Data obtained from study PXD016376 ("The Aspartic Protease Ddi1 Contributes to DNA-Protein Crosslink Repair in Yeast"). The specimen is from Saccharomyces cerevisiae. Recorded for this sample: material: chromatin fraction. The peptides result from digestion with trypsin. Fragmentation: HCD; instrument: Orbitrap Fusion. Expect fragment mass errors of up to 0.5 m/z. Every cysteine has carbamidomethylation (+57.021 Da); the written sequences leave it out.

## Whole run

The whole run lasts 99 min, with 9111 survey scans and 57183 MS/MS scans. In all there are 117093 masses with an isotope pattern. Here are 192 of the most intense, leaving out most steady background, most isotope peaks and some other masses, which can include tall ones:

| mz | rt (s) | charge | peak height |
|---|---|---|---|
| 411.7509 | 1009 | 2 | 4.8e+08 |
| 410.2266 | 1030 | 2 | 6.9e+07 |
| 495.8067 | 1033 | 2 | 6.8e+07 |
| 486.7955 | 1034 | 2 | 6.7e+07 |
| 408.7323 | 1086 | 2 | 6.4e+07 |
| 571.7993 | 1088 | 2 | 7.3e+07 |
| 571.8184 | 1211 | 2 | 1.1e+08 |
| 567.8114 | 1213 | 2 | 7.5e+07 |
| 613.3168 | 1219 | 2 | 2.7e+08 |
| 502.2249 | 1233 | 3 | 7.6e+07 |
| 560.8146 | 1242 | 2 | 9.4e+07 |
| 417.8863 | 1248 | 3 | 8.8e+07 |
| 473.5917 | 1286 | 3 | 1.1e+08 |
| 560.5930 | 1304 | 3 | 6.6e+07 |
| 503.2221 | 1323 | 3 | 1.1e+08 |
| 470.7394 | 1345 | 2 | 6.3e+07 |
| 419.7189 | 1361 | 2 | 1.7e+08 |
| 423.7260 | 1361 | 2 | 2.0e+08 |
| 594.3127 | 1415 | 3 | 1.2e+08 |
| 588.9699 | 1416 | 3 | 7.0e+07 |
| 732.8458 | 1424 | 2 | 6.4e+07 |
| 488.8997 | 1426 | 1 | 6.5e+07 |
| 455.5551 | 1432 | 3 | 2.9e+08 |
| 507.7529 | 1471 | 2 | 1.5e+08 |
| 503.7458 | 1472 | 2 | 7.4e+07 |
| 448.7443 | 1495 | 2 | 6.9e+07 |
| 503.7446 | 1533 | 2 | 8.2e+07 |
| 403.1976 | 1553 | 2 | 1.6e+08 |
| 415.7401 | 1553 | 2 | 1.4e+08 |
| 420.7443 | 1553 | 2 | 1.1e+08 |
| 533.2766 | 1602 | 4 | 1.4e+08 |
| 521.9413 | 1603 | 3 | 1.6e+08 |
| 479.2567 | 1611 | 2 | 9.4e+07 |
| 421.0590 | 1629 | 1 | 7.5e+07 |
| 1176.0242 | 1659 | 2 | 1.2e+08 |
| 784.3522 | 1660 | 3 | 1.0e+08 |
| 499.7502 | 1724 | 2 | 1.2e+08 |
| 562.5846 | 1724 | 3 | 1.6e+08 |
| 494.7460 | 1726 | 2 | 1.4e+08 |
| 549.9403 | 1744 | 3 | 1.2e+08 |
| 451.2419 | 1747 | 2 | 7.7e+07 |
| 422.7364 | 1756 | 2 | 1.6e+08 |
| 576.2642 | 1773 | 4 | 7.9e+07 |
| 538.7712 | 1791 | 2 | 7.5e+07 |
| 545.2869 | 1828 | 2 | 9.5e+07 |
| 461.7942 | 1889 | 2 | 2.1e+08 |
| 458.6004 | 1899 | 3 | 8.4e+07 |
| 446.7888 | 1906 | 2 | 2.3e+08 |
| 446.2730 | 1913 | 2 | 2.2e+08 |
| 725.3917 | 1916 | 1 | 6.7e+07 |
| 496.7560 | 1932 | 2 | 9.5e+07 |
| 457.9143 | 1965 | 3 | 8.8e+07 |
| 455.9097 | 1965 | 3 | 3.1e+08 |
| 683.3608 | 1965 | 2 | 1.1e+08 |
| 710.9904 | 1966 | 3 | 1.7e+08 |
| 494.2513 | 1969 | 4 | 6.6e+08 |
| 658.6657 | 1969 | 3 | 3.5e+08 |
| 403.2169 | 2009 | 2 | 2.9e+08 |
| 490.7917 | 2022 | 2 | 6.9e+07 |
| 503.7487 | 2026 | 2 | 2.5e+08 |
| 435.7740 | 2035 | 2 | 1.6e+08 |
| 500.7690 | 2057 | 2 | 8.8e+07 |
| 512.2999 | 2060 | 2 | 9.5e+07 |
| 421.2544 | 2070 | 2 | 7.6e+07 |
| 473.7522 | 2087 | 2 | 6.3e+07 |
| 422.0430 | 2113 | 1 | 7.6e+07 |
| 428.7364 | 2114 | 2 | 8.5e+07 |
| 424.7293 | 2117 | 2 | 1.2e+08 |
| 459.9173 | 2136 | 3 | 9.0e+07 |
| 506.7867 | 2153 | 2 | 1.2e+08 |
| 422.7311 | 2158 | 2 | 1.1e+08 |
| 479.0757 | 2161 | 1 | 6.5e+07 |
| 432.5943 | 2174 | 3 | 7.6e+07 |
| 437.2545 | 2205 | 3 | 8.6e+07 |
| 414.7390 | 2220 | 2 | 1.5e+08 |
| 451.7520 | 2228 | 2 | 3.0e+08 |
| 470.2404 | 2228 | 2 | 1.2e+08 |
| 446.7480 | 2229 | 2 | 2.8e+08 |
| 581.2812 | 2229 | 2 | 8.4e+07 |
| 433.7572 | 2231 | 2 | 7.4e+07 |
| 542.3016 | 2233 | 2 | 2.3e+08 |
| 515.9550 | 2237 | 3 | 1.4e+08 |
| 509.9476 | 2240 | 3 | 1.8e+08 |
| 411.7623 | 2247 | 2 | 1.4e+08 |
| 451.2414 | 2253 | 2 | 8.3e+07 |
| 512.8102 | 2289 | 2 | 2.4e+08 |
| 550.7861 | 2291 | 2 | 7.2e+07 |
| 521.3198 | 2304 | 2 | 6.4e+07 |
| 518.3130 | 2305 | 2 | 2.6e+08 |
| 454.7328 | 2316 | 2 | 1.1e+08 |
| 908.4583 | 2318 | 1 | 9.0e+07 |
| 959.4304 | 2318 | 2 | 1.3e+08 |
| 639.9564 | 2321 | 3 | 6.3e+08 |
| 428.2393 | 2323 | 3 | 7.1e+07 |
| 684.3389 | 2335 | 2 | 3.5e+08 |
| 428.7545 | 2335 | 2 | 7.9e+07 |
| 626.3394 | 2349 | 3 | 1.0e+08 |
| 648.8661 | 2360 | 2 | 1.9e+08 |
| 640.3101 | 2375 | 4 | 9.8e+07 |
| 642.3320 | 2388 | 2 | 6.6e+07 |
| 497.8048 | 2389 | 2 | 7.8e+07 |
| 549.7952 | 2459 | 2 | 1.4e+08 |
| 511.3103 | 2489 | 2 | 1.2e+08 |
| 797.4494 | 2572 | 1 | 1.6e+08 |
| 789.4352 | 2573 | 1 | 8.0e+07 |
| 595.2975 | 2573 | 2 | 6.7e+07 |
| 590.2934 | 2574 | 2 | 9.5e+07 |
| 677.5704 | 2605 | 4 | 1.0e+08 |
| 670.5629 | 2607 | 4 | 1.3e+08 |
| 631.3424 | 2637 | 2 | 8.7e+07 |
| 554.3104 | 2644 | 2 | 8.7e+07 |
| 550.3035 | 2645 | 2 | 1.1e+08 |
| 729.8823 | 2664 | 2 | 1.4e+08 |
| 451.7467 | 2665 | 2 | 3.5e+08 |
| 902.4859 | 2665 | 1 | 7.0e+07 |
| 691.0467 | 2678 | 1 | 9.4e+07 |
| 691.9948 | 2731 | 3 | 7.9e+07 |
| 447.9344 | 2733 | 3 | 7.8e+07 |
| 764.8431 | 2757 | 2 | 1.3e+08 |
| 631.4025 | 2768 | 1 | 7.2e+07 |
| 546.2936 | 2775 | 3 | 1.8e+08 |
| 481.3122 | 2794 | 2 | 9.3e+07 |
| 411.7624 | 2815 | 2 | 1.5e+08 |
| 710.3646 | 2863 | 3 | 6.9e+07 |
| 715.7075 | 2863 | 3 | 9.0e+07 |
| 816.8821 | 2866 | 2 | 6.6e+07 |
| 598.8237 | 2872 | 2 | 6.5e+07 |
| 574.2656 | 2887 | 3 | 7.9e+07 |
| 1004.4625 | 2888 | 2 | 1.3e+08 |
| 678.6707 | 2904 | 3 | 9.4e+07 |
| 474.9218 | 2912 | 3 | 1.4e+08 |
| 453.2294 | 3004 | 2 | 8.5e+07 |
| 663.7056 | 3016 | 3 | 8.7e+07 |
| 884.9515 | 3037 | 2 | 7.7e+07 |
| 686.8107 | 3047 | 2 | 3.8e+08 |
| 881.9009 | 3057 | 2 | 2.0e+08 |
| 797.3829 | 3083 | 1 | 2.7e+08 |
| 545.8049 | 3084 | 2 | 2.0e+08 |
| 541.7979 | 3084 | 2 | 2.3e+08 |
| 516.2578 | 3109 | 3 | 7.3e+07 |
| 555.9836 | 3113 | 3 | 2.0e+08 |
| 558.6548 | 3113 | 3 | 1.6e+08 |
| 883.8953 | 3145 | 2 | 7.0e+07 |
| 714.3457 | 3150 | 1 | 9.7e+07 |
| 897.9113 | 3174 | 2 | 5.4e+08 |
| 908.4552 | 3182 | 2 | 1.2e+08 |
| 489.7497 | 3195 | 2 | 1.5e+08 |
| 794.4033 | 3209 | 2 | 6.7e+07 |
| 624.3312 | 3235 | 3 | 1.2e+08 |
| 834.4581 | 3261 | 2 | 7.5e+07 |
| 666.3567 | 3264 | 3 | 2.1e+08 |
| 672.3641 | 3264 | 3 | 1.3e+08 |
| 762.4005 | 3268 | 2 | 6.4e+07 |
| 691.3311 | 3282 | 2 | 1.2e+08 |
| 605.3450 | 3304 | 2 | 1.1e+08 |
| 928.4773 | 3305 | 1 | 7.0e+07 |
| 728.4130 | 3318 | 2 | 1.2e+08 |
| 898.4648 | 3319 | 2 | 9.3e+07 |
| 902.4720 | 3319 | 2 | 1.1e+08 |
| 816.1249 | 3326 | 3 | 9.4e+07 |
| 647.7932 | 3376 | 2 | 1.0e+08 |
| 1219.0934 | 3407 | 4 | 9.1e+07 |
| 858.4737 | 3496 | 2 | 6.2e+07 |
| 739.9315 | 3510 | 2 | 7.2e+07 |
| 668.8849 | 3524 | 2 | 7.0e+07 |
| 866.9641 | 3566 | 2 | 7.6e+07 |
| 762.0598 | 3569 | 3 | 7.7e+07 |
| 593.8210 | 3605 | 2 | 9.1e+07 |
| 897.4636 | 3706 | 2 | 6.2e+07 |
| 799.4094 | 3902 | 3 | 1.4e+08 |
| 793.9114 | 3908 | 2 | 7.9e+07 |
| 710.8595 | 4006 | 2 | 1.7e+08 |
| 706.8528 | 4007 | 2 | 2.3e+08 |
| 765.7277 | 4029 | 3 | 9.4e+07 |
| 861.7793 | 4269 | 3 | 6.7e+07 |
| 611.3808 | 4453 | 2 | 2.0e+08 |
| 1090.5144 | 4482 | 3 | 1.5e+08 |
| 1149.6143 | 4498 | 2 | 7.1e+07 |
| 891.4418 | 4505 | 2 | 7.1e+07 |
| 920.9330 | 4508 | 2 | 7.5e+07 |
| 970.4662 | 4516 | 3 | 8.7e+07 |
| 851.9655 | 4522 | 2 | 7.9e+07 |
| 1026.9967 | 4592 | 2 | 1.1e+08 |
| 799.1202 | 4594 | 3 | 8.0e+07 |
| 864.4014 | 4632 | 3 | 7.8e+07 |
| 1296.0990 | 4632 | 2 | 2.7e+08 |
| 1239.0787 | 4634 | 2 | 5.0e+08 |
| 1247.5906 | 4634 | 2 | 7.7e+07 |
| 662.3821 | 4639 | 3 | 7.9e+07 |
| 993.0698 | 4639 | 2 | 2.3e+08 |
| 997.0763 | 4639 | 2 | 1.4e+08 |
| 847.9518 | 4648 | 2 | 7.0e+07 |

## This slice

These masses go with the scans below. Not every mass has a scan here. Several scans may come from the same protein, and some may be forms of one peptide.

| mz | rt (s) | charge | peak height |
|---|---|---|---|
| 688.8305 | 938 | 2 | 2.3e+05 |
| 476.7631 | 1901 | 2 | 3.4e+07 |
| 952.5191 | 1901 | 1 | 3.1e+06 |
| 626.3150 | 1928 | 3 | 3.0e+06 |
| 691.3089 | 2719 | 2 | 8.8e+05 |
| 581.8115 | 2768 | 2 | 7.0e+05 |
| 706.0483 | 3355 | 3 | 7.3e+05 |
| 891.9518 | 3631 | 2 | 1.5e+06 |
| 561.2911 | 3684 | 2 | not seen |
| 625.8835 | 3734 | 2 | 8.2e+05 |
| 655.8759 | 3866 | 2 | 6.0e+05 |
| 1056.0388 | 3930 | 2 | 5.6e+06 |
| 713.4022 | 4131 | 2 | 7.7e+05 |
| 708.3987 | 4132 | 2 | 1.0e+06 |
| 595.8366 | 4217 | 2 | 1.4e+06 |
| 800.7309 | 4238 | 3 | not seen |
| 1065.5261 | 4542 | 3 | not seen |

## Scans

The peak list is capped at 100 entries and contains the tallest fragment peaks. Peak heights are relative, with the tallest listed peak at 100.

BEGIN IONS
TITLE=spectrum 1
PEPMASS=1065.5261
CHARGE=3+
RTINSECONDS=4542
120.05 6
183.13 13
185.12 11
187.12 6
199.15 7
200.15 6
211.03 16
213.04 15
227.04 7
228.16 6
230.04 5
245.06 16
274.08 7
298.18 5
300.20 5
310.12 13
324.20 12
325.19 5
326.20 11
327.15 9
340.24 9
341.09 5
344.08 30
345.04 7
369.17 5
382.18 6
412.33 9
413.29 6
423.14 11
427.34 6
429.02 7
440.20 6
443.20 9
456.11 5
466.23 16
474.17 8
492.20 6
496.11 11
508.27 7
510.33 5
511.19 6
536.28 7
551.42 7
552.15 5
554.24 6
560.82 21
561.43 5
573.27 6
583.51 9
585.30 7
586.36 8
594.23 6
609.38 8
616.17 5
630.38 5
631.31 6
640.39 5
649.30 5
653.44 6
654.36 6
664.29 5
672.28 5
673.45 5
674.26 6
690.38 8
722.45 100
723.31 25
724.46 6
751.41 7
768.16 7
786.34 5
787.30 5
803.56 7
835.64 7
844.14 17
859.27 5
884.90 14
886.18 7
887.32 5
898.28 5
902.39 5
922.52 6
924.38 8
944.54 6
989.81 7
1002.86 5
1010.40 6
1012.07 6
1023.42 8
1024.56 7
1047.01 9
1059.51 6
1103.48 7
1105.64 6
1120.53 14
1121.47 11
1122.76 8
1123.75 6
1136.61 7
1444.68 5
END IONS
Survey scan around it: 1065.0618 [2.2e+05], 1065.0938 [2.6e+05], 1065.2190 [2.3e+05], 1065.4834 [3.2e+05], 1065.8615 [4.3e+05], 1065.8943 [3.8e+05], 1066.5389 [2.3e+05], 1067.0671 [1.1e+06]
Best match: ENTEESIIADLPLPDLPPEPPTELSDSFK at M+1 (0.99)
Protein: Transposon Ty1-H Gag-Pol polyprotein (TY1B-H, O13535) (or a close relative)
Annotated peaks:
F immonium: 120.05
b2-NH3: 227.04
b4-H2O: 456.11
b4: 474.17
y4: 496.11
y10++: 560.82
y5: 583.51
b6-H2O: 672.28
b6: 690.38
y13++: 722.45
b7-NH3: 786.34
y16++: 884.90
y9: 1023.42
y19++: 1047.01
y10: 1120.53
y10 M+1: 1121.47

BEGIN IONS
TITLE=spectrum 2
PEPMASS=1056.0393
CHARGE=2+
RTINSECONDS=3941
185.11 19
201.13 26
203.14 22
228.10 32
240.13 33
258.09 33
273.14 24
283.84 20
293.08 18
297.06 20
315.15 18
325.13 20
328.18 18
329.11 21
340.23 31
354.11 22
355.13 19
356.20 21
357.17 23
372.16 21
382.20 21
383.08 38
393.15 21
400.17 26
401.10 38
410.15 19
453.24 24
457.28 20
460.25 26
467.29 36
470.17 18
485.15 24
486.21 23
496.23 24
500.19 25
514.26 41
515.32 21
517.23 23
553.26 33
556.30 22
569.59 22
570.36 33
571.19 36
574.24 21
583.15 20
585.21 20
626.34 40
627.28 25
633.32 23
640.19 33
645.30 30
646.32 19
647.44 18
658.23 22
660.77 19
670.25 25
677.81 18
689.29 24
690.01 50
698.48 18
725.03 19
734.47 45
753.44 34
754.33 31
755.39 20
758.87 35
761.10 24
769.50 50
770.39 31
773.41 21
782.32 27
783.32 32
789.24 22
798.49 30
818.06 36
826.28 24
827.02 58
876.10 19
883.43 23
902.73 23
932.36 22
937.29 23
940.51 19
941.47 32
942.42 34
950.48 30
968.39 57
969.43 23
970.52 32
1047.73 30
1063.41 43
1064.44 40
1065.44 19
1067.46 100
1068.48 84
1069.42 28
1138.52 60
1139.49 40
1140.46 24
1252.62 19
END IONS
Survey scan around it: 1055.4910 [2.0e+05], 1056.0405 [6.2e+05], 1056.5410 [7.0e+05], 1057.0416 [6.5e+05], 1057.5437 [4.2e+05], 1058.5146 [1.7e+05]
Best match: SANLMAGHWVAISGAAGGLGSLA (0.99)
Protein: Alcohol dehydrogenase 1 (ADH1, P00330)
Annotated peaks:
y2-H2O: 185.11
y2: 203.14
b3: 273.14
y4-H2O: 329.11
y5: 460.25
b5-NH3: 500.19
b5 or y6: 517.23
y7-H2O: 556.30
b6-NH3: 571.19
y7: 574.24
b7 or y8: 645.30
b16++: 769.50
y10: 773.41
b8: 782.32
a9: 940.51
b9-H2O: 950.48
b9: 968.39
b9 M+1: 969.43
b10: 1067.46
b10 M+1: 1068.48
b11: 1138.52
b11 M+1: 1139.49

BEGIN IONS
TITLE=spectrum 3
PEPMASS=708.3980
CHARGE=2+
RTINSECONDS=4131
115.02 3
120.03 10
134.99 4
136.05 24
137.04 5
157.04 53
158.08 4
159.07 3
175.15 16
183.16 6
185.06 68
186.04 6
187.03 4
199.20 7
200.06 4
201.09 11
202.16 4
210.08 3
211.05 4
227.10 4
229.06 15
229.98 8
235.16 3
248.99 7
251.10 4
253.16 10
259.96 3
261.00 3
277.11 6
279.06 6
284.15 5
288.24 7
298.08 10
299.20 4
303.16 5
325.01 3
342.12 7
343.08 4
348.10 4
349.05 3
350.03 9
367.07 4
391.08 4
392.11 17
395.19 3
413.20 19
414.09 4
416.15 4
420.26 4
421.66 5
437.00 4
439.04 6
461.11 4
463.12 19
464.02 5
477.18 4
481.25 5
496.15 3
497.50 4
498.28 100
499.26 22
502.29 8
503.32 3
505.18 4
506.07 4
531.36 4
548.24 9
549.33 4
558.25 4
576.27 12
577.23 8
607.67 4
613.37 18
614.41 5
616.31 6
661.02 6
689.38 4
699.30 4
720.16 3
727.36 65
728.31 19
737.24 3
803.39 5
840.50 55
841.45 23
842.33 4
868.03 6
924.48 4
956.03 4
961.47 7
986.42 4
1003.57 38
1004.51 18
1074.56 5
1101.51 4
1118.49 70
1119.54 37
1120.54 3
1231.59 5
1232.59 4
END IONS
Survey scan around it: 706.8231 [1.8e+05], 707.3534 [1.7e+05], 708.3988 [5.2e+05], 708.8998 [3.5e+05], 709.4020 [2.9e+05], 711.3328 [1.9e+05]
Best match: ALIDYLNDPLLR (0.99)
Protein: Probable alpha-1,6-mannosyltransferase MNN11 (MNN11, P46985)
Annotated peaks:
Y immonium: 136.05
a2 or y1-H2O: 157.04
y1: 175.15
b2: 185.06
y2: 288.24
b3: 298.08
b4-H2O: 395.19
b4: 413.20
b4 M+1: 414.09
y4-NH3: 481.25
y4: 498.28
y4 M+1: 499.26
y8++: 502.29
a5: 548.24
b5-H2O: 558.25
b5: 576.27
y5: 613.37
y5 M+1: 614.41
y10++: 616.31
b6: 689.38
y6: 727.36
y6 M+1: 728.31
b7: 803.39
y7: 840.50
y7 M+1: 841.45
y8: 1003.57
y8 M+1: 1004.51
y9-NH3: 1101.51
y9: 1118.49
y9 M+1: 1119.54
y10: 1231.59
y10 M+1: 1232.59

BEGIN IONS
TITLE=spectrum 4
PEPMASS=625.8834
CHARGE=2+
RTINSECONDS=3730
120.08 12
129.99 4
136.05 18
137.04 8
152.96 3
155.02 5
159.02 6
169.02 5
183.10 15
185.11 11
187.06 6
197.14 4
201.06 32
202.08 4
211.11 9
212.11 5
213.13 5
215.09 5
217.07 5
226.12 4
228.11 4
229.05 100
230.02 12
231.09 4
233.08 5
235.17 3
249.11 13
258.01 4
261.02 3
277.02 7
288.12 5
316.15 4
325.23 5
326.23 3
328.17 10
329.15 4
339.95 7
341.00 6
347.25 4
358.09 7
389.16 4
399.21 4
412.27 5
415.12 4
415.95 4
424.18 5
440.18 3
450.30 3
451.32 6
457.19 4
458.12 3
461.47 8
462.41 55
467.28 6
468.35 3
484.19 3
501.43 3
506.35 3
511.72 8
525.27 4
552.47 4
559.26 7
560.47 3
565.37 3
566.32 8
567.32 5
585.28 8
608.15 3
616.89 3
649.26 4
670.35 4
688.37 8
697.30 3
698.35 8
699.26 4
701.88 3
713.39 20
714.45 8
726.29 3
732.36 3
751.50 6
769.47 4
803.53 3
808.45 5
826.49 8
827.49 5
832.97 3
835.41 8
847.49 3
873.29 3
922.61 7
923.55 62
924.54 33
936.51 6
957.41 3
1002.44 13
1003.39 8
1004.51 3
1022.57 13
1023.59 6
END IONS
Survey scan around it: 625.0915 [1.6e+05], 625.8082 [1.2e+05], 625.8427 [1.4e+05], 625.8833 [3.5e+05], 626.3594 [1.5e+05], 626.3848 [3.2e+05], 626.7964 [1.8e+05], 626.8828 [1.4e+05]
Best match: VEVPLFVQLAK(+8.01) (0.99)
Protein: Serine/threonine-protein phosphatase 2A 56 kDa regulatory subunit delta isoform (RTS1, P38903)
Annotated peaks:
F immonium: 120.08
y1: 155.02
a2: 201.06
b2-H2O: 211.11
y2: 226.12
b2: 229.05
b3: 328.17
y8++: 462.41
y4: 467.28
y5: 566.32
y6: 713.39
y6 M+1: 714.45
y7: 826.49
y7 M+1: 827.49
y8: 923.55
y8 M+1: 924.54
y9: 1022.57
y9 M+1: 1023.59

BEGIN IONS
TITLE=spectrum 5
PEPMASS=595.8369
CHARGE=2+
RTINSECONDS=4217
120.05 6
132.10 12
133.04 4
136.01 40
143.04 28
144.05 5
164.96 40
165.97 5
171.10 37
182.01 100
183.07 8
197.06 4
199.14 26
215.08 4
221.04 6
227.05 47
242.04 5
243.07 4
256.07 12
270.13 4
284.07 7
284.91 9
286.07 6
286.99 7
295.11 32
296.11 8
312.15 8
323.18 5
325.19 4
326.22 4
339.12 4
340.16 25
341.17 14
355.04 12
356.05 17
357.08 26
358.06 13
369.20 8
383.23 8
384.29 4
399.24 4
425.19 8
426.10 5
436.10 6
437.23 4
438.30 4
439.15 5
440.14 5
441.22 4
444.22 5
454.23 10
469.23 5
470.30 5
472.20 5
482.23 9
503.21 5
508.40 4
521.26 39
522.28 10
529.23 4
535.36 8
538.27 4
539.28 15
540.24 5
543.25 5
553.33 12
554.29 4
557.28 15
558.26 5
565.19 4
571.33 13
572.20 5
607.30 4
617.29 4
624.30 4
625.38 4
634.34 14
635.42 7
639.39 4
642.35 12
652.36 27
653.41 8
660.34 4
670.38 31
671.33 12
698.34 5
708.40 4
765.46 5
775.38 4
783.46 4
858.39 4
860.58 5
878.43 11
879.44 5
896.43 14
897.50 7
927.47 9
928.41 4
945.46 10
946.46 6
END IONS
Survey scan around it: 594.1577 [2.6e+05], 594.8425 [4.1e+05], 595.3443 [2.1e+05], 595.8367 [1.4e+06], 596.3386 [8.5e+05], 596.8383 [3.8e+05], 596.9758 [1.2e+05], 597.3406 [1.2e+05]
Best match: VVGLSTLPEIY (0.99)
Protein: Alcohol dehydrogenase 1 (ADH1, P00330)
Annotated peaks:
Y immonium: 136.01
y1-NH3: 164.96
a2: 171.10
y1: 182.01
b2: 199.14
b3: 256.07
y2: 295.11
b4: 369.20
b5-H2O: 438.30
y4-H2O: 503.21
y4: 521.26
y4 M+1: 522.28
b6-H2O: 539.28
b6-H2O M+1: 540.24
b6: 557.28
b6 M+1: 558.26
y5: 634.34
y5 M+1: 635.42
a7: 642.35
b7-H2O: 652.36
b7-H2O M+1: 653.41
b7: 670.38
b7 M+1: 671.33
b9-H2O: 878.43
b9-H2O M+1: 879.44
b9: 896.43
b9 M+1: 897.50

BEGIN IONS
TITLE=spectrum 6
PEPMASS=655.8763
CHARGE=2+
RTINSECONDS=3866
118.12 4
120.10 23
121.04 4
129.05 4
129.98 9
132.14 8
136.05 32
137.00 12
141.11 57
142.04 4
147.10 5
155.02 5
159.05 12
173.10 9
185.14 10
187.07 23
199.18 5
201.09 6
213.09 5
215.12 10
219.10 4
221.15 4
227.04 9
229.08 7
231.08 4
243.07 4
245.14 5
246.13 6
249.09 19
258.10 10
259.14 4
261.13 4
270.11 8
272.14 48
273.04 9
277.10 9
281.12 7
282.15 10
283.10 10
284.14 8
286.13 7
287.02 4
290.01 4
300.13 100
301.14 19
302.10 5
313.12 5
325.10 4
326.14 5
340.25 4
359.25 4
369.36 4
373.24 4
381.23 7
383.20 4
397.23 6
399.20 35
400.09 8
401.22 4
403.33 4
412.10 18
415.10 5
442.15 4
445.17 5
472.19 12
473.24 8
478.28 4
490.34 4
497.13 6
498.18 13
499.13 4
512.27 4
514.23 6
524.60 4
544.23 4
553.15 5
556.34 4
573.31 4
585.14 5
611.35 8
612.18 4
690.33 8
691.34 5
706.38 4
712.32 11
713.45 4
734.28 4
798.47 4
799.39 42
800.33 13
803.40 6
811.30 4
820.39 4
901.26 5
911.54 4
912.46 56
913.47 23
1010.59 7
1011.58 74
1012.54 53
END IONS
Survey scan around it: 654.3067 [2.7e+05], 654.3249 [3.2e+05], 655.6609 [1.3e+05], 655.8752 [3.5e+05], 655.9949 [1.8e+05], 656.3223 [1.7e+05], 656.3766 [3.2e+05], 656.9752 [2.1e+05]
Best match: LWVLSTLVEDK(+8.01) (0.99)
Protein: SED5-binding protein 2 (SFB2, P53953)
Annotated peaks:
y1: 155.02
W immonium: 159.05
y2: 270.11
a2: 272.14
b2-H2O: 282.15
b2: 300.13
y3 or b3: 399.20
y4: 498.18
y4 M+1: 499.13
b4: 512.27
y5: 611.35
y5 M+1: 612.18
y6: 712.32
y6 M+1: 713.45
y7: 799.39
y7 M+1: 800.33
y8: 912.46
y8 M+1: 913.47
y9: 1011.58
y9 M+1: 1012.54

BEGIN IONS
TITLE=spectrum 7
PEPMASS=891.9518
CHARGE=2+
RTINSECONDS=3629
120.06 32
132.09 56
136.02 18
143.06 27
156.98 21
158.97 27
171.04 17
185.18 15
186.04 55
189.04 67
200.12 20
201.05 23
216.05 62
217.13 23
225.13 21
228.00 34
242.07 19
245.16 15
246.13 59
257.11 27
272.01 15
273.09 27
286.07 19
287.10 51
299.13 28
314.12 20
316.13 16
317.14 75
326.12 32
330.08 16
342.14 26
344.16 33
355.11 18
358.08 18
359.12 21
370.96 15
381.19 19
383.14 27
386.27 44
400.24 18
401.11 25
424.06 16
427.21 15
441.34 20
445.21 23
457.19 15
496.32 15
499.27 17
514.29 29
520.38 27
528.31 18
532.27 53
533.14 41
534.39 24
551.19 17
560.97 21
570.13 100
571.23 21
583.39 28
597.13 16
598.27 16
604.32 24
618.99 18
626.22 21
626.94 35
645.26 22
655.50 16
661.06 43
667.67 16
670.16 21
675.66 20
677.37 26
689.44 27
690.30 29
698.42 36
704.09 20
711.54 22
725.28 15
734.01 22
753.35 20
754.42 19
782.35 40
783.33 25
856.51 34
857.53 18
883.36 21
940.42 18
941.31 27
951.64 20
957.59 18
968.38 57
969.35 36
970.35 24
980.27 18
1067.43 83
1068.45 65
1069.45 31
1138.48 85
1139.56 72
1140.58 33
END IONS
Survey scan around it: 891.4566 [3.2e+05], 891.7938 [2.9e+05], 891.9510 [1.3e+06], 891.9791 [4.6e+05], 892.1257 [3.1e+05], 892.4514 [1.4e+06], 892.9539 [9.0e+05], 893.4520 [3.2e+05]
Relative to scan 2, this peptide measures about 328.17 Da lighter. Recurring here: that scan's b3, b8, b9 and b10. Shifted by that mass: that scan's y5 to 132.09 (y1 here), y7 to 246.13 (y3 here), y10 to 445.21 (y6 here).
Best match: SANLMAGHWVAISGAAGGL (0.99)
Protein: Alcohol dehydrogenase 1 (ADH1, P00330)
Annotated peaks:
y1: 132.09
y2-H2O: 171.04
y2: 189.04
y3-H2O: 228.00
a3: 245.16
y3: 246.13
b3: 273.09
y4-H2O: 299.13
y4: 317.14
a4: 358.08
b4: 386.27
y6-H2O: 427.21
y6: 445.21
b5-H2O: 499.27
y7: 532.27
b7 or y8: 645.26
b14++: 698.42
b8: 782.35
b8 M+1: 783.33
b9: 968.38
b9 M+1: 969.35
b10: 1067.43
b10 M+1: 1068.45
y12 or b11: 1138.48

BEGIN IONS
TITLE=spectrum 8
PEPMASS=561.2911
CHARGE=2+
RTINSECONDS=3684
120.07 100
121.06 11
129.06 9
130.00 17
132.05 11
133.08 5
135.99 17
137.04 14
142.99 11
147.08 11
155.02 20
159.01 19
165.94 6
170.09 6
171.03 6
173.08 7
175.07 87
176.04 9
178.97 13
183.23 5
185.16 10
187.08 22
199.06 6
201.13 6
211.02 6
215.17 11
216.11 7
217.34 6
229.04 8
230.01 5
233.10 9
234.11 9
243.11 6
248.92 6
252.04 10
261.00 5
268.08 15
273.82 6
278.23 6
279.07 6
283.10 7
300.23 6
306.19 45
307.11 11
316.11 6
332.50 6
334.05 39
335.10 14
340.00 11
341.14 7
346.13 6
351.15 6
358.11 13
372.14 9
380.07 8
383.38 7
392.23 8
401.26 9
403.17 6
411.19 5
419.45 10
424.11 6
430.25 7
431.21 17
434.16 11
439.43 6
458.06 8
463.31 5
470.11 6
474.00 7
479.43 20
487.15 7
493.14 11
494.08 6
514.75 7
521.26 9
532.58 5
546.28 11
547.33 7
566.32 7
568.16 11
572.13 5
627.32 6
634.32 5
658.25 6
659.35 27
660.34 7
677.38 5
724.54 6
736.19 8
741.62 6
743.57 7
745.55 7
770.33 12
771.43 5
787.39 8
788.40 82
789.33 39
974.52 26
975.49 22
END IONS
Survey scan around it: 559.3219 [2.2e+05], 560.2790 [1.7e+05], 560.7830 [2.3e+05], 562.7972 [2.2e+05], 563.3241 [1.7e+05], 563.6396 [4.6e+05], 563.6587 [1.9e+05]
Best match: FWELDYLK(+8.01) (0.99)
Protein: Probable NADPH:adrenodoxin oxidoreductase, mitochondrial (ARH1, P48360)
Annotated peaks:
Y immonium: 135.99
y1: 155.02
W immonium: 159.01
y2: 268.08
a2: 306.19
b2-H2O: 316.11
b2: 334.05
y3: 431.21
y4: 546.28
y5: 659.35
y5 M+1: 660.34
y6-H2O: 770.33
y6: 788.40
y6 M+1: 789.33
y7: 974.52

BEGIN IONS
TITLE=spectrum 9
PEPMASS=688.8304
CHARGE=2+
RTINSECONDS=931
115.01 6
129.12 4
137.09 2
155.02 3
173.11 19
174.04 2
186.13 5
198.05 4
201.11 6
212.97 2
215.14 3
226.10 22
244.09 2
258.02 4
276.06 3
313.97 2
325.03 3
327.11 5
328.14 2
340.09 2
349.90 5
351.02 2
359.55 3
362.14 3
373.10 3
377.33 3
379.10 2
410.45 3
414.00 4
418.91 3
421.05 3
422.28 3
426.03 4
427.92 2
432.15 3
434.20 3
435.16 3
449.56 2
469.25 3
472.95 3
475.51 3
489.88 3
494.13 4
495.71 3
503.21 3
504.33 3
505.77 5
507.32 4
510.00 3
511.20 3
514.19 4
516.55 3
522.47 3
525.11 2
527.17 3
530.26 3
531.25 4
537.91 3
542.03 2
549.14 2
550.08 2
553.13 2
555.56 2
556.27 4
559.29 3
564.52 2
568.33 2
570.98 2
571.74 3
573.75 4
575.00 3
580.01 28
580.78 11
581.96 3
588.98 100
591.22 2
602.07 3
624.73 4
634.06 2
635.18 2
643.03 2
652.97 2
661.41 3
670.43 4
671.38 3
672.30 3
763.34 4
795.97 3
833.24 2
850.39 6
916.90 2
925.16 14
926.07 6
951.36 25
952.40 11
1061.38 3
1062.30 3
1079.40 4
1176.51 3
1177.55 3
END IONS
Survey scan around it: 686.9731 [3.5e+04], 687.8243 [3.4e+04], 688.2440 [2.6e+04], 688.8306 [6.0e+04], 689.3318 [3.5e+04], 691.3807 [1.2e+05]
Best match: TVPQTSEQETEK (0.99)
Protein: Transposon Ty1-H Gag-Pol polyprotein (TY1B-H, O13535) (or a close relative)
Annotated peaks:
a2: 173.11
b2: 201.11
y2: 276.06
b5: 527.17
y10-H2O++: 580.01
y10++: 588.98
y6: 763.34
y7: 850.39
y8: 951.36
y8 M+1: 952.40
y9: 1079.40
y10: 1176.51

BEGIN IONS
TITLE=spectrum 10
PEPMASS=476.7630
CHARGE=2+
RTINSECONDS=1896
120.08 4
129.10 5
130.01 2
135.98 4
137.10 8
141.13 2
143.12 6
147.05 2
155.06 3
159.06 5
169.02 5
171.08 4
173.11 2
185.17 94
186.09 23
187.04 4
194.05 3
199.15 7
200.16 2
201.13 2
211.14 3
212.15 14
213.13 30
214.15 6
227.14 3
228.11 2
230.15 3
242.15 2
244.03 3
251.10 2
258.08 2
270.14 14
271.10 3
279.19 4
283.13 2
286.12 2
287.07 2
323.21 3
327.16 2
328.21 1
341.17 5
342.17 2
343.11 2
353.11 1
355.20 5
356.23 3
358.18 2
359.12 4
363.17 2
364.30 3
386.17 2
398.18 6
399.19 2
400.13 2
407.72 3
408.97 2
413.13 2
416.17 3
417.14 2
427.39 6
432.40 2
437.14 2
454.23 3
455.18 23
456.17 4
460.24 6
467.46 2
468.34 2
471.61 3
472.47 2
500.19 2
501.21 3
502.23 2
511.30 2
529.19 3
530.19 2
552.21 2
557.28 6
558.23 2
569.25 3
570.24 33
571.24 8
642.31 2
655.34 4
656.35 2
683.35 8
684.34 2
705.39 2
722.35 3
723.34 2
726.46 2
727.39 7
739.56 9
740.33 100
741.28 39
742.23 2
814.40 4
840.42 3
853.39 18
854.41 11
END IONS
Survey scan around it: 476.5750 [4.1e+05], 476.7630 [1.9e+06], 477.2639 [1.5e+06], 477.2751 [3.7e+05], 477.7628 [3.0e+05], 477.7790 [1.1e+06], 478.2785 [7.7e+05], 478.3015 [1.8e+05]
Best match: VLGIDGGEGK(+8.01) (0.99)
Protein: Alcohol dehydrogenase 1 (ADH1, P00330)
Annotated peaks:
y1-H2O: 137.10
y1: 155.06
a2: 185.17
y2: 212.15
b2: 213.13
a3: 242.15
b3: 270.14
y3: 341.17
a4: 355.20
y4: 398.18
y4 M+1: 399.19
y5: 455.18
y5 M+1: 456.17
y6-H2O: 552.21
y6: 570.24
y6 M+1: 571.24
y7: 683.35
y7 M+1: 684.34
y8-H2O: 722.35
y8: 740.33
y9: 853.39
y9 M+1: 854.41

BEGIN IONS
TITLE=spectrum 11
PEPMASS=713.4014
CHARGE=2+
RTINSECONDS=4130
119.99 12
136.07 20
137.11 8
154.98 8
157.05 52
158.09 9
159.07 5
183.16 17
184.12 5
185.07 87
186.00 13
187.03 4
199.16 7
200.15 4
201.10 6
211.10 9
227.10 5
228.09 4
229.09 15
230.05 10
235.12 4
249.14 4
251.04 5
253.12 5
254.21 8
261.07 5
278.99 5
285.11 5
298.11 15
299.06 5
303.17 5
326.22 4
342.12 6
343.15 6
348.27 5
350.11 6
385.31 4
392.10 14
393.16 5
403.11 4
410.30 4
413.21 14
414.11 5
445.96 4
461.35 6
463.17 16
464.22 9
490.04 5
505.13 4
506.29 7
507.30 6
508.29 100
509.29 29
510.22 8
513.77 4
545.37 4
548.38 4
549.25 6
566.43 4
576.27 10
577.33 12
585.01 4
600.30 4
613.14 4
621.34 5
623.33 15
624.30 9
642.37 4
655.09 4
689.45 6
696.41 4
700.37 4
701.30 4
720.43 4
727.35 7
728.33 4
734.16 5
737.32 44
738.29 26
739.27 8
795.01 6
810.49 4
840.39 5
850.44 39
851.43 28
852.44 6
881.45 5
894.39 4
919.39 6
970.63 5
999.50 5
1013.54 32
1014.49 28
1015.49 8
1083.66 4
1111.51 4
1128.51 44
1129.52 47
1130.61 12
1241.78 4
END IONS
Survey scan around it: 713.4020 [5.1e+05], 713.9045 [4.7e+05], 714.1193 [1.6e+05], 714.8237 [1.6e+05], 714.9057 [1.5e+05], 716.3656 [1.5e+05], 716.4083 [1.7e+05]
Against scan 3, this peptide measures about 10.01 Da heavier. Recurring here: that scan's b4, b5 and b6. Shifted by that mass: scan 3's y4 to 508.29, y5 to 623.33, y6 to 737.32, y7 to 850.44, y8 to 1013.54.
Best match: ALIDYLNDPLLR(+10.01) (0.99)
Protein: Probable alpha-1,6-mannosyltransferase MNN11 (MNN11, P46985)
Annotated peaks:
Y immonium: 136.07
a2: 157.05
y1 or b2: 185.07
y2 or b3: 298.11
b4: 413.21
b4 M+1: 414.11
y4: 508.29
y4 M+1: 509.29
b5: 576.27
y5: 623.33
b6: 689.45
y6-NH3: 720.43
y6: 737.32
y6 M+1: 738.29
y7: 850.44
y8: 1013.54
b9: 1015.49
y9: 1128.51

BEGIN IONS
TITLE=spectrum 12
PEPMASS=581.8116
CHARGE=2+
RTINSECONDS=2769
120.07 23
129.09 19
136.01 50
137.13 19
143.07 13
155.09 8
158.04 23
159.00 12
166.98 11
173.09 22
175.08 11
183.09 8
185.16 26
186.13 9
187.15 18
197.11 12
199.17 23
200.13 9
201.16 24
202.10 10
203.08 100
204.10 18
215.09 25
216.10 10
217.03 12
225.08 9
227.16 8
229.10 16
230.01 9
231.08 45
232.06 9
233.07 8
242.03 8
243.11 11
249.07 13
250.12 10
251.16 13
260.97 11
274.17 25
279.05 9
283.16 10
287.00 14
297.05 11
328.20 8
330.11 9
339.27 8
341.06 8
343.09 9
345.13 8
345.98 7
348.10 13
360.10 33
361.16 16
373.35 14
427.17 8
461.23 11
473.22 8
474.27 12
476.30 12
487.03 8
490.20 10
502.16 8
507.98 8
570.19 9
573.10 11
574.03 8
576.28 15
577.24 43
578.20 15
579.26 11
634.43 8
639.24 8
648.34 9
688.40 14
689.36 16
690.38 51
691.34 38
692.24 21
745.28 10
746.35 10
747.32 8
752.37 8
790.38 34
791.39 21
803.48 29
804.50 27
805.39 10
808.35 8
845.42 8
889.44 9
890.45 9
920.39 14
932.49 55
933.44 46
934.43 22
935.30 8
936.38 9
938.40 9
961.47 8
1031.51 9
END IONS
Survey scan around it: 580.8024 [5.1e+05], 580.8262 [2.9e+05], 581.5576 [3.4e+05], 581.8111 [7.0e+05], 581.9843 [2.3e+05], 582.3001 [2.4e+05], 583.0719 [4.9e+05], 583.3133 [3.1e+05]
Best match: MVEILTQYR(+10.01) (0.99)
Protein: SED5-binding protein 3 (SFB3, P38810)
Annotated peaks:
Y immonium: 136.01
y1: 185.16
a2: 203.08
b2: 231.08
y2-H2O: 330.11
y2: 348.10
b3: 360.10
b4: 473.22
y3: 476.30
y4: 577.24
y4 M+1: 578.20
y5: 690.38
y6: 803.48
y7: 932.49
b8-NH3: 961.47
y8: 1031.51

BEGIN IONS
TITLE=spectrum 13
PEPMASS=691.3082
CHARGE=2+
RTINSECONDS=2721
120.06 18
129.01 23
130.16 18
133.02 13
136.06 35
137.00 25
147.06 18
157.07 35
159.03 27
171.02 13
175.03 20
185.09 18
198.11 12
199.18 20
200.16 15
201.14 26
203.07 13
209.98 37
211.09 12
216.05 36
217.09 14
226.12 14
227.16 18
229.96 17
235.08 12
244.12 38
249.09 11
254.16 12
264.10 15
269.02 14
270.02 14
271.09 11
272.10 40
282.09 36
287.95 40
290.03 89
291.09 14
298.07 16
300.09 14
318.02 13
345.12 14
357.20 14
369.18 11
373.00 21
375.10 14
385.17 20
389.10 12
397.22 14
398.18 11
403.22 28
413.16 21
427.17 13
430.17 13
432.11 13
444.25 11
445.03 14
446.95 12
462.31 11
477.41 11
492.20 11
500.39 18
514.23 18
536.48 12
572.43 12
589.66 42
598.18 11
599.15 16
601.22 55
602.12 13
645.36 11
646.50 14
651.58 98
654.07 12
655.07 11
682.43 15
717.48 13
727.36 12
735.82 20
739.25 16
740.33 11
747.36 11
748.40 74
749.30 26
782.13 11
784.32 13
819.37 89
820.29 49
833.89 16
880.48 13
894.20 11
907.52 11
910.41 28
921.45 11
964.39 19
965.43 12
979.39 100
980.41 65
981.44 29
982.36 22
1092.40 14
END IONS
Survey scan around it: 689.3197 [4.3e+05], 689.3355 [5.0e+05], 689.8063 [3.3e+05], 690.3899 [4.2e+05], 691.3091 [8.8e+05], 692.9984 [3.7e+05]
Best match: SSDLCAFSTMPR(+10.01) (0.99)
Protein: SED5-binding protein 2 (SFB2, P53953) (or a close relative)
Annotated peaks:
F immonium: 120.06
a2: 147.06
b2-H2O: 157.07
b2: 175.03
y1: 185.09
y2-H2O: 264.10
b3-H2O: 272.10
y2: 282.09
b3: 290.03
a4: 375.10
b4-H2O: 385.17
b4: 403.22
y3: 413.16
y4: 514.23
y5: 601.22
y5 M+1: 602.12
parent-H2O++: 682.43
y6: 748.40
y6 M+1: 749.30
y7: 819.37
y7 M+1: 820.29
y8: 979.39
y8 M+1: 980.41
y9: 1092.40

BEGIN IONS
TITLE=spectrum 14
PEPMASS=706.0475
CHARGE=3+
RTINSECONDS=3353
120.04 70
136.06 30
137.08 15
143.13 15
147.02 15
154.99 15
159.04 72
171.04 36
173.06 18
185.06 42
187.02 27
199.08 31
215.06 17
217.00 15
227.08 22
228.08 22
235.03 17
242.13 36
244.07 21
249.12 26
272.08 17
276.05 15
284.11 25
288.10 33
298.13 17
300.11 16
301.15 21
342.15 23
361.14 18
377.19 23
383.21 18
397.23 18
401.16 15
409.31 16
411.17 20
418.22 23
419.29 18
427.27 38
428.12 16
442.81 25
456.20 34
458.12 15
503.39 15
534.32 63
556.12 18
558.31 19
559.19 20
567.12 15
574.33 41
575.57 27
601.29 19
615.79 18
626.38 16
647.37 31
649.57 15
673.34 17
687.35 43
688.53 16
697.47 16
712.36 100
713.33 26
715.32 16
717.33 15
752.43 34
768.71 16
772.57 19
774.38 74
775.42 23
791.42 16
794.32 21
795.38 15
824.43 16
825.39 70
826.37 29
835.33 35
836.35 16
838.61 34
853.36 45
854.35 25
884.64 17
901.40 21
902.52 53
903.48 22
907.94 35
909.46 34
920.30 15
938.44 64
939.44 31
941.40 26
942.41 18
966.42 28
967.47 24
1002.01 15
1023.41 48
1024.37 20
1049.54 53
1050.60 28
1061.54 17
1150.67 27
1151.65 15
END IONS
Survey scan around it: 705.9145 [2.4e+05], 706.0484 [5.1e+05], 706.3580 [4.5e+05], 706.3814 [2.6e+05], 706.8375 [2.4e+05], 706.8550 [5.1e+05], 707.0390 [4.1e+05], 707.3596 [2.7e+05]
Best match: IR(+10.01)ENNDTITFQSLYIIR(+10.01) (0.99)
Protein: SED5-binding protein 2 (SFB2, P53953)
Annotated peaks:
F immonium: 120.04
Y immonium: 136.06
y1: 185.06
y2: 298.13
y3: 411.17
b7++: 427.27
b9++: 534.32
y4: 574.33
y5: 687.35
y5 M+1: 688.53
b12++: 715.32
b6: 752.43
y6: 774.38
y6 M+1: 775.42
b7-H2O: 835.33
b7 or b14++: 853.36
y7: 902.52
y7 M+1: 903.48
b8 or b16++: 966.42
y16++: 1002.01
y8: 1049.54
y8 M+1: 1050.60
y9: 1150.67
y9 M+1: 1151.65

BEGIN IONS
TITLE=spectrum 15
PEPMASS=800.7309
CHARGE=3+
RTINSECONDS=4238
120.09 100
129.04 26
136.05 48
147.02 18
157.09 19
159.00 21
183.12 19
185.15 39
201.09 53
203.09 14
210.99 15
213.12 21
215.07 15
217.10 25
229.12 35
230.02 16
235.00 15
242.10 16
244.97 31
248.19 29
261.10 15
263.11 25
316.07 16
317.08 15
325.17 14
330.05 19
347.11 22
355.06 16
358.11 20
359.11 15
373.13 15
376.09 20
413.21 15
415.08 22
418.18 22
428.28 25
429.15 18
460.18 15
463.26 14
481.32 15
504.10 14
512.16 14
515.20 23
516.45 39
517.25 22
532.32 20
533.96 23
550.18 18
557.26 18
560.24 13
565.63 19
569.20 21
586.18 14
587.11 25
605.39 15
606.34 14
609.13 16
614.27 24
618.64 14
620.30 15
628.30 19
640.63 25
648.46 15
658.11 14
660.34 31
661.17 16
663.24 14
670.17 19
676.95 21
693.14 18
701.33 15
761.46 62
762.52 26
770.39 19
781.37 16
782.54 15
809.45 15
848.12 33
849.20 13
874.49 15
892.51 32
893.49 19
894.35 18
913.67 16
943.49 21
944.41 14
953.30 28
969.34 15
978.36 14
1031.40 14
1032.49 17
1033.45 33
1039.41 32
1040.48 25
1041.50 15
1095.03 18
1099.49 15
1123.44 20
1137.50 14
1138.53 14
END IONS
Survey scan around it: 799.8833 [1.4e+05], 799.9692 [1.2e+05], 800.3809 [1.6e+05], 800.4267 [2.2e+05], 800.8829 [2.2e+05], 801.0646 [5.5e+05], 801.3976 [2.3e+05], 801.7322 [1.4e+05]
Best match: EVFASADQLAITDFMTQNAVTK (0.99)
Protein: SED5-binding protein 2 (SFB2, P53953)
Annotated peaks:
F immonium: 120.09
y1: 147.02
a2: 201.09
b2: 229.12
y2: 248.19
b3: 376.09
y4: 418.18
y5: 532.32
b6: 605.39
y11++: 628.30
y6: 660.34
y6 M+1: 661.17
y7: 761.46
y7 M+1: 762.52
y8-H2O: 874.49
y8: 892.51
y8 M+1: 893.49
b9-H2O: 943.49
b10: 1032.49
y9: 1039.41
y9 M+1: 1040.48
y10-NH3: 1137.50

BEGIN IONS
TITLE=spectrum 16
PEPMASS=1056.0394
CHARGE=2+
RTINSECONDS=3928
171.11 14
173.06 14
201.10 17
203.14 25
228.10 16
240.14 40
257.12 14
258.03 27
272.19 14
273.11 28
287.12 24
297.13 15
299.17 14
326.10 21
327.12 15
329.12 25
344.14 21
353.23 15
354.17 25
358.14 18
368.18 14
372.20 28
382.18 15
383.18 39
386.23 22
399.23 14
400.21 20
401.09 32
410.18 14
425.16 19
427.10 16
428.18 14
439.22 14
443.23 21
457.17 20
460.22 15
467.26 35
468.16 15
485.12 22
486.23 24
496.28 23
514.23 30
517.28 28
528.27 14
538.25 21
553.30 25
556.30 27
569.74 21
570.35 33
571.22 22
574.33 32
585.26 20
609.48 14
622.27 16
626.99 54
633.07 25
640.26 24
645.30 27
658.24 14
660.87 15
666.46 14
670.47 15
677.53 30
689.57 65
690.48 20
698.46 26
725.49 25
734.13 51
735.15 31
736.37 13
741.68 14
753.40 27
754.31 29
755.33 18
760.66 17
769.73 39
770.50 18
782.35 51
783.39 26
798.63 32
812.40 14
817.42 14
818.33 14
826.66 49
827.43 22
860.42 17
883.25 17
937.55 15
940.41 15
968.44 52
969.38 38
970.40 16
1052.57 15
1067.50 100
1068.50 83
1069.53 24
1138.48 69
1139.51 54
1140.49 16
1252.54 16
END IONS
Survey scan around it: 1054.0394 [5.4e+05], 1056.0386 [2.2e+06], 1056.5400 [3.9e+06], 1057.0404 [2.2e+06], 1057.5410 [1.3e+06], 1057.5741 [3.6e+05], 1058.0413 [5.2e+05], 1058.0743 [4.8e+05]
The same precursor as scan 2 and at about the same time. The peaks in common include that scan's b3, b8, b9, b10, b11, y2, y5 and y7.
Best match: SANLMAGHWVAISGAAGGLGSLA (0.99)
Protein: Alcohol dehydrogenase 1 (ADH1, P00330)
Annotated peaks:
y2: 203.14
y3-H2O: 272.19
b3: 273.11
a4: 358.14
b4-H2O: 368.18
b4: 386.23
y5: 460.22
b5 or y6: 517.28
y7-H2O: 556.30
y7: 574.33
b7 or y8: 645.30
y16++ or b15++: 734.13
a8: 754.31
b8: 782.35
b8 M+1: 783.39
b18++: 826.66
y11: 860.42
a9: 940.41
b9: 968.44
b9 M+1: 969.38
b10: 1067.50
b10 M+1: 1068.50
b11: 1138.48
b11 M+1: 1139.51

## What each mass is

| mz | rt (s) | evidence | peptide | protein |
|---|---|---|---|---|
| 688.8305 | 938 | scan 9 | TVPQTSEQETEK | TY1B-H (or a close relative) |
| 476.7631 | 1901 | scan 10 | VLGIDGGEGK(+8.01) | ADH1 |
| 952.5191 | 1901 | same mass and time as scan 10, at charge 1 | VLGIDGGEGK(+8.01) | ADH1 |
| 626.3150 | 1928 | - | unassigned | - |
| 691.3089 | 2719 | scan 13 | SSDLCAFSTMPR(+10.01) | SFB2 (or a close relative) |
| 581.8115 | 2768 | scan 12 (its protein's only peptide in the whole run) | MVEILTQYR(+10.01) | SFB3 (rests on one peptide) |
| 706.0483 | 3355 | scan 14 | IR(+10.01)ENNDTITFQSLYIIR(+10.01) | SFB2 |
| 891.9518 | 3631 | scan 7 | SANLMAGHWVAISGAAGGL | ADH1 |
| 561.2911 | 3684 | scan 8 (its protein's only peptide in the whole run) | FWELDYLK(+8.01) | ARH1 (rests on one peptide) |
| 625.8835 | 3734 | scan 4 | VEVPLFVQLAK(+8.01) | RTS1 |
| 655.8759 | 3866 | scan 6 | LWVLSTLVEDK(+8.01) | SFB2 |
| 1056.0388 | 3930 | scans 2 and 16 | SANLMAGHWVAISGAAGGLGSLA | ADH1 |
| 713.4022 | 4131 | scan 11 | ALIDYLNDPLLR(+10.01) | MNN11 |
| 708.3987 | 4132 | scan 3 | ALIDYLNDPLLR | MNN11 |
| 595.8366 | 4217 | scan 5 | VVGLSTLPEIY | ADH1 |
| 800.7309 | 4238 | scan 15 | EVFASADQLAITDFMTQNAVTK | SFB2 |
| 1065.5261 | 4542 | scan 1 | ENTEESIIADLPLPDLPPEPPTELSDSFK at M+1 | TY1B-H (or a close relative) |

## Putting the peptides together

- Scans 1 and 9: 2 peptides of Transposon Ty1-H Gag-Pol polyprotein (TY1B-H, O13535). These scans cover residues 1114-1125 and 1159-1187 of its 1793 residues. Each could also come from a close relative.
- Scans 2, 5, 7, 10 and 16: 4 peptides of Alcohol dehydrogenase 1 (ADH1, P00330). These scans cover residues 165-187, 198-207 and 320-330 of its 348 residues.
- Scans 6, 13, 14 and 15: 4 peptides of SED5-binding protein 2 (SFB2, P53953). These scans cover residues 535-546, 597-618, 809-825 and 846-856 of its 876 residues. 1 of the peptides could also come from a close relative.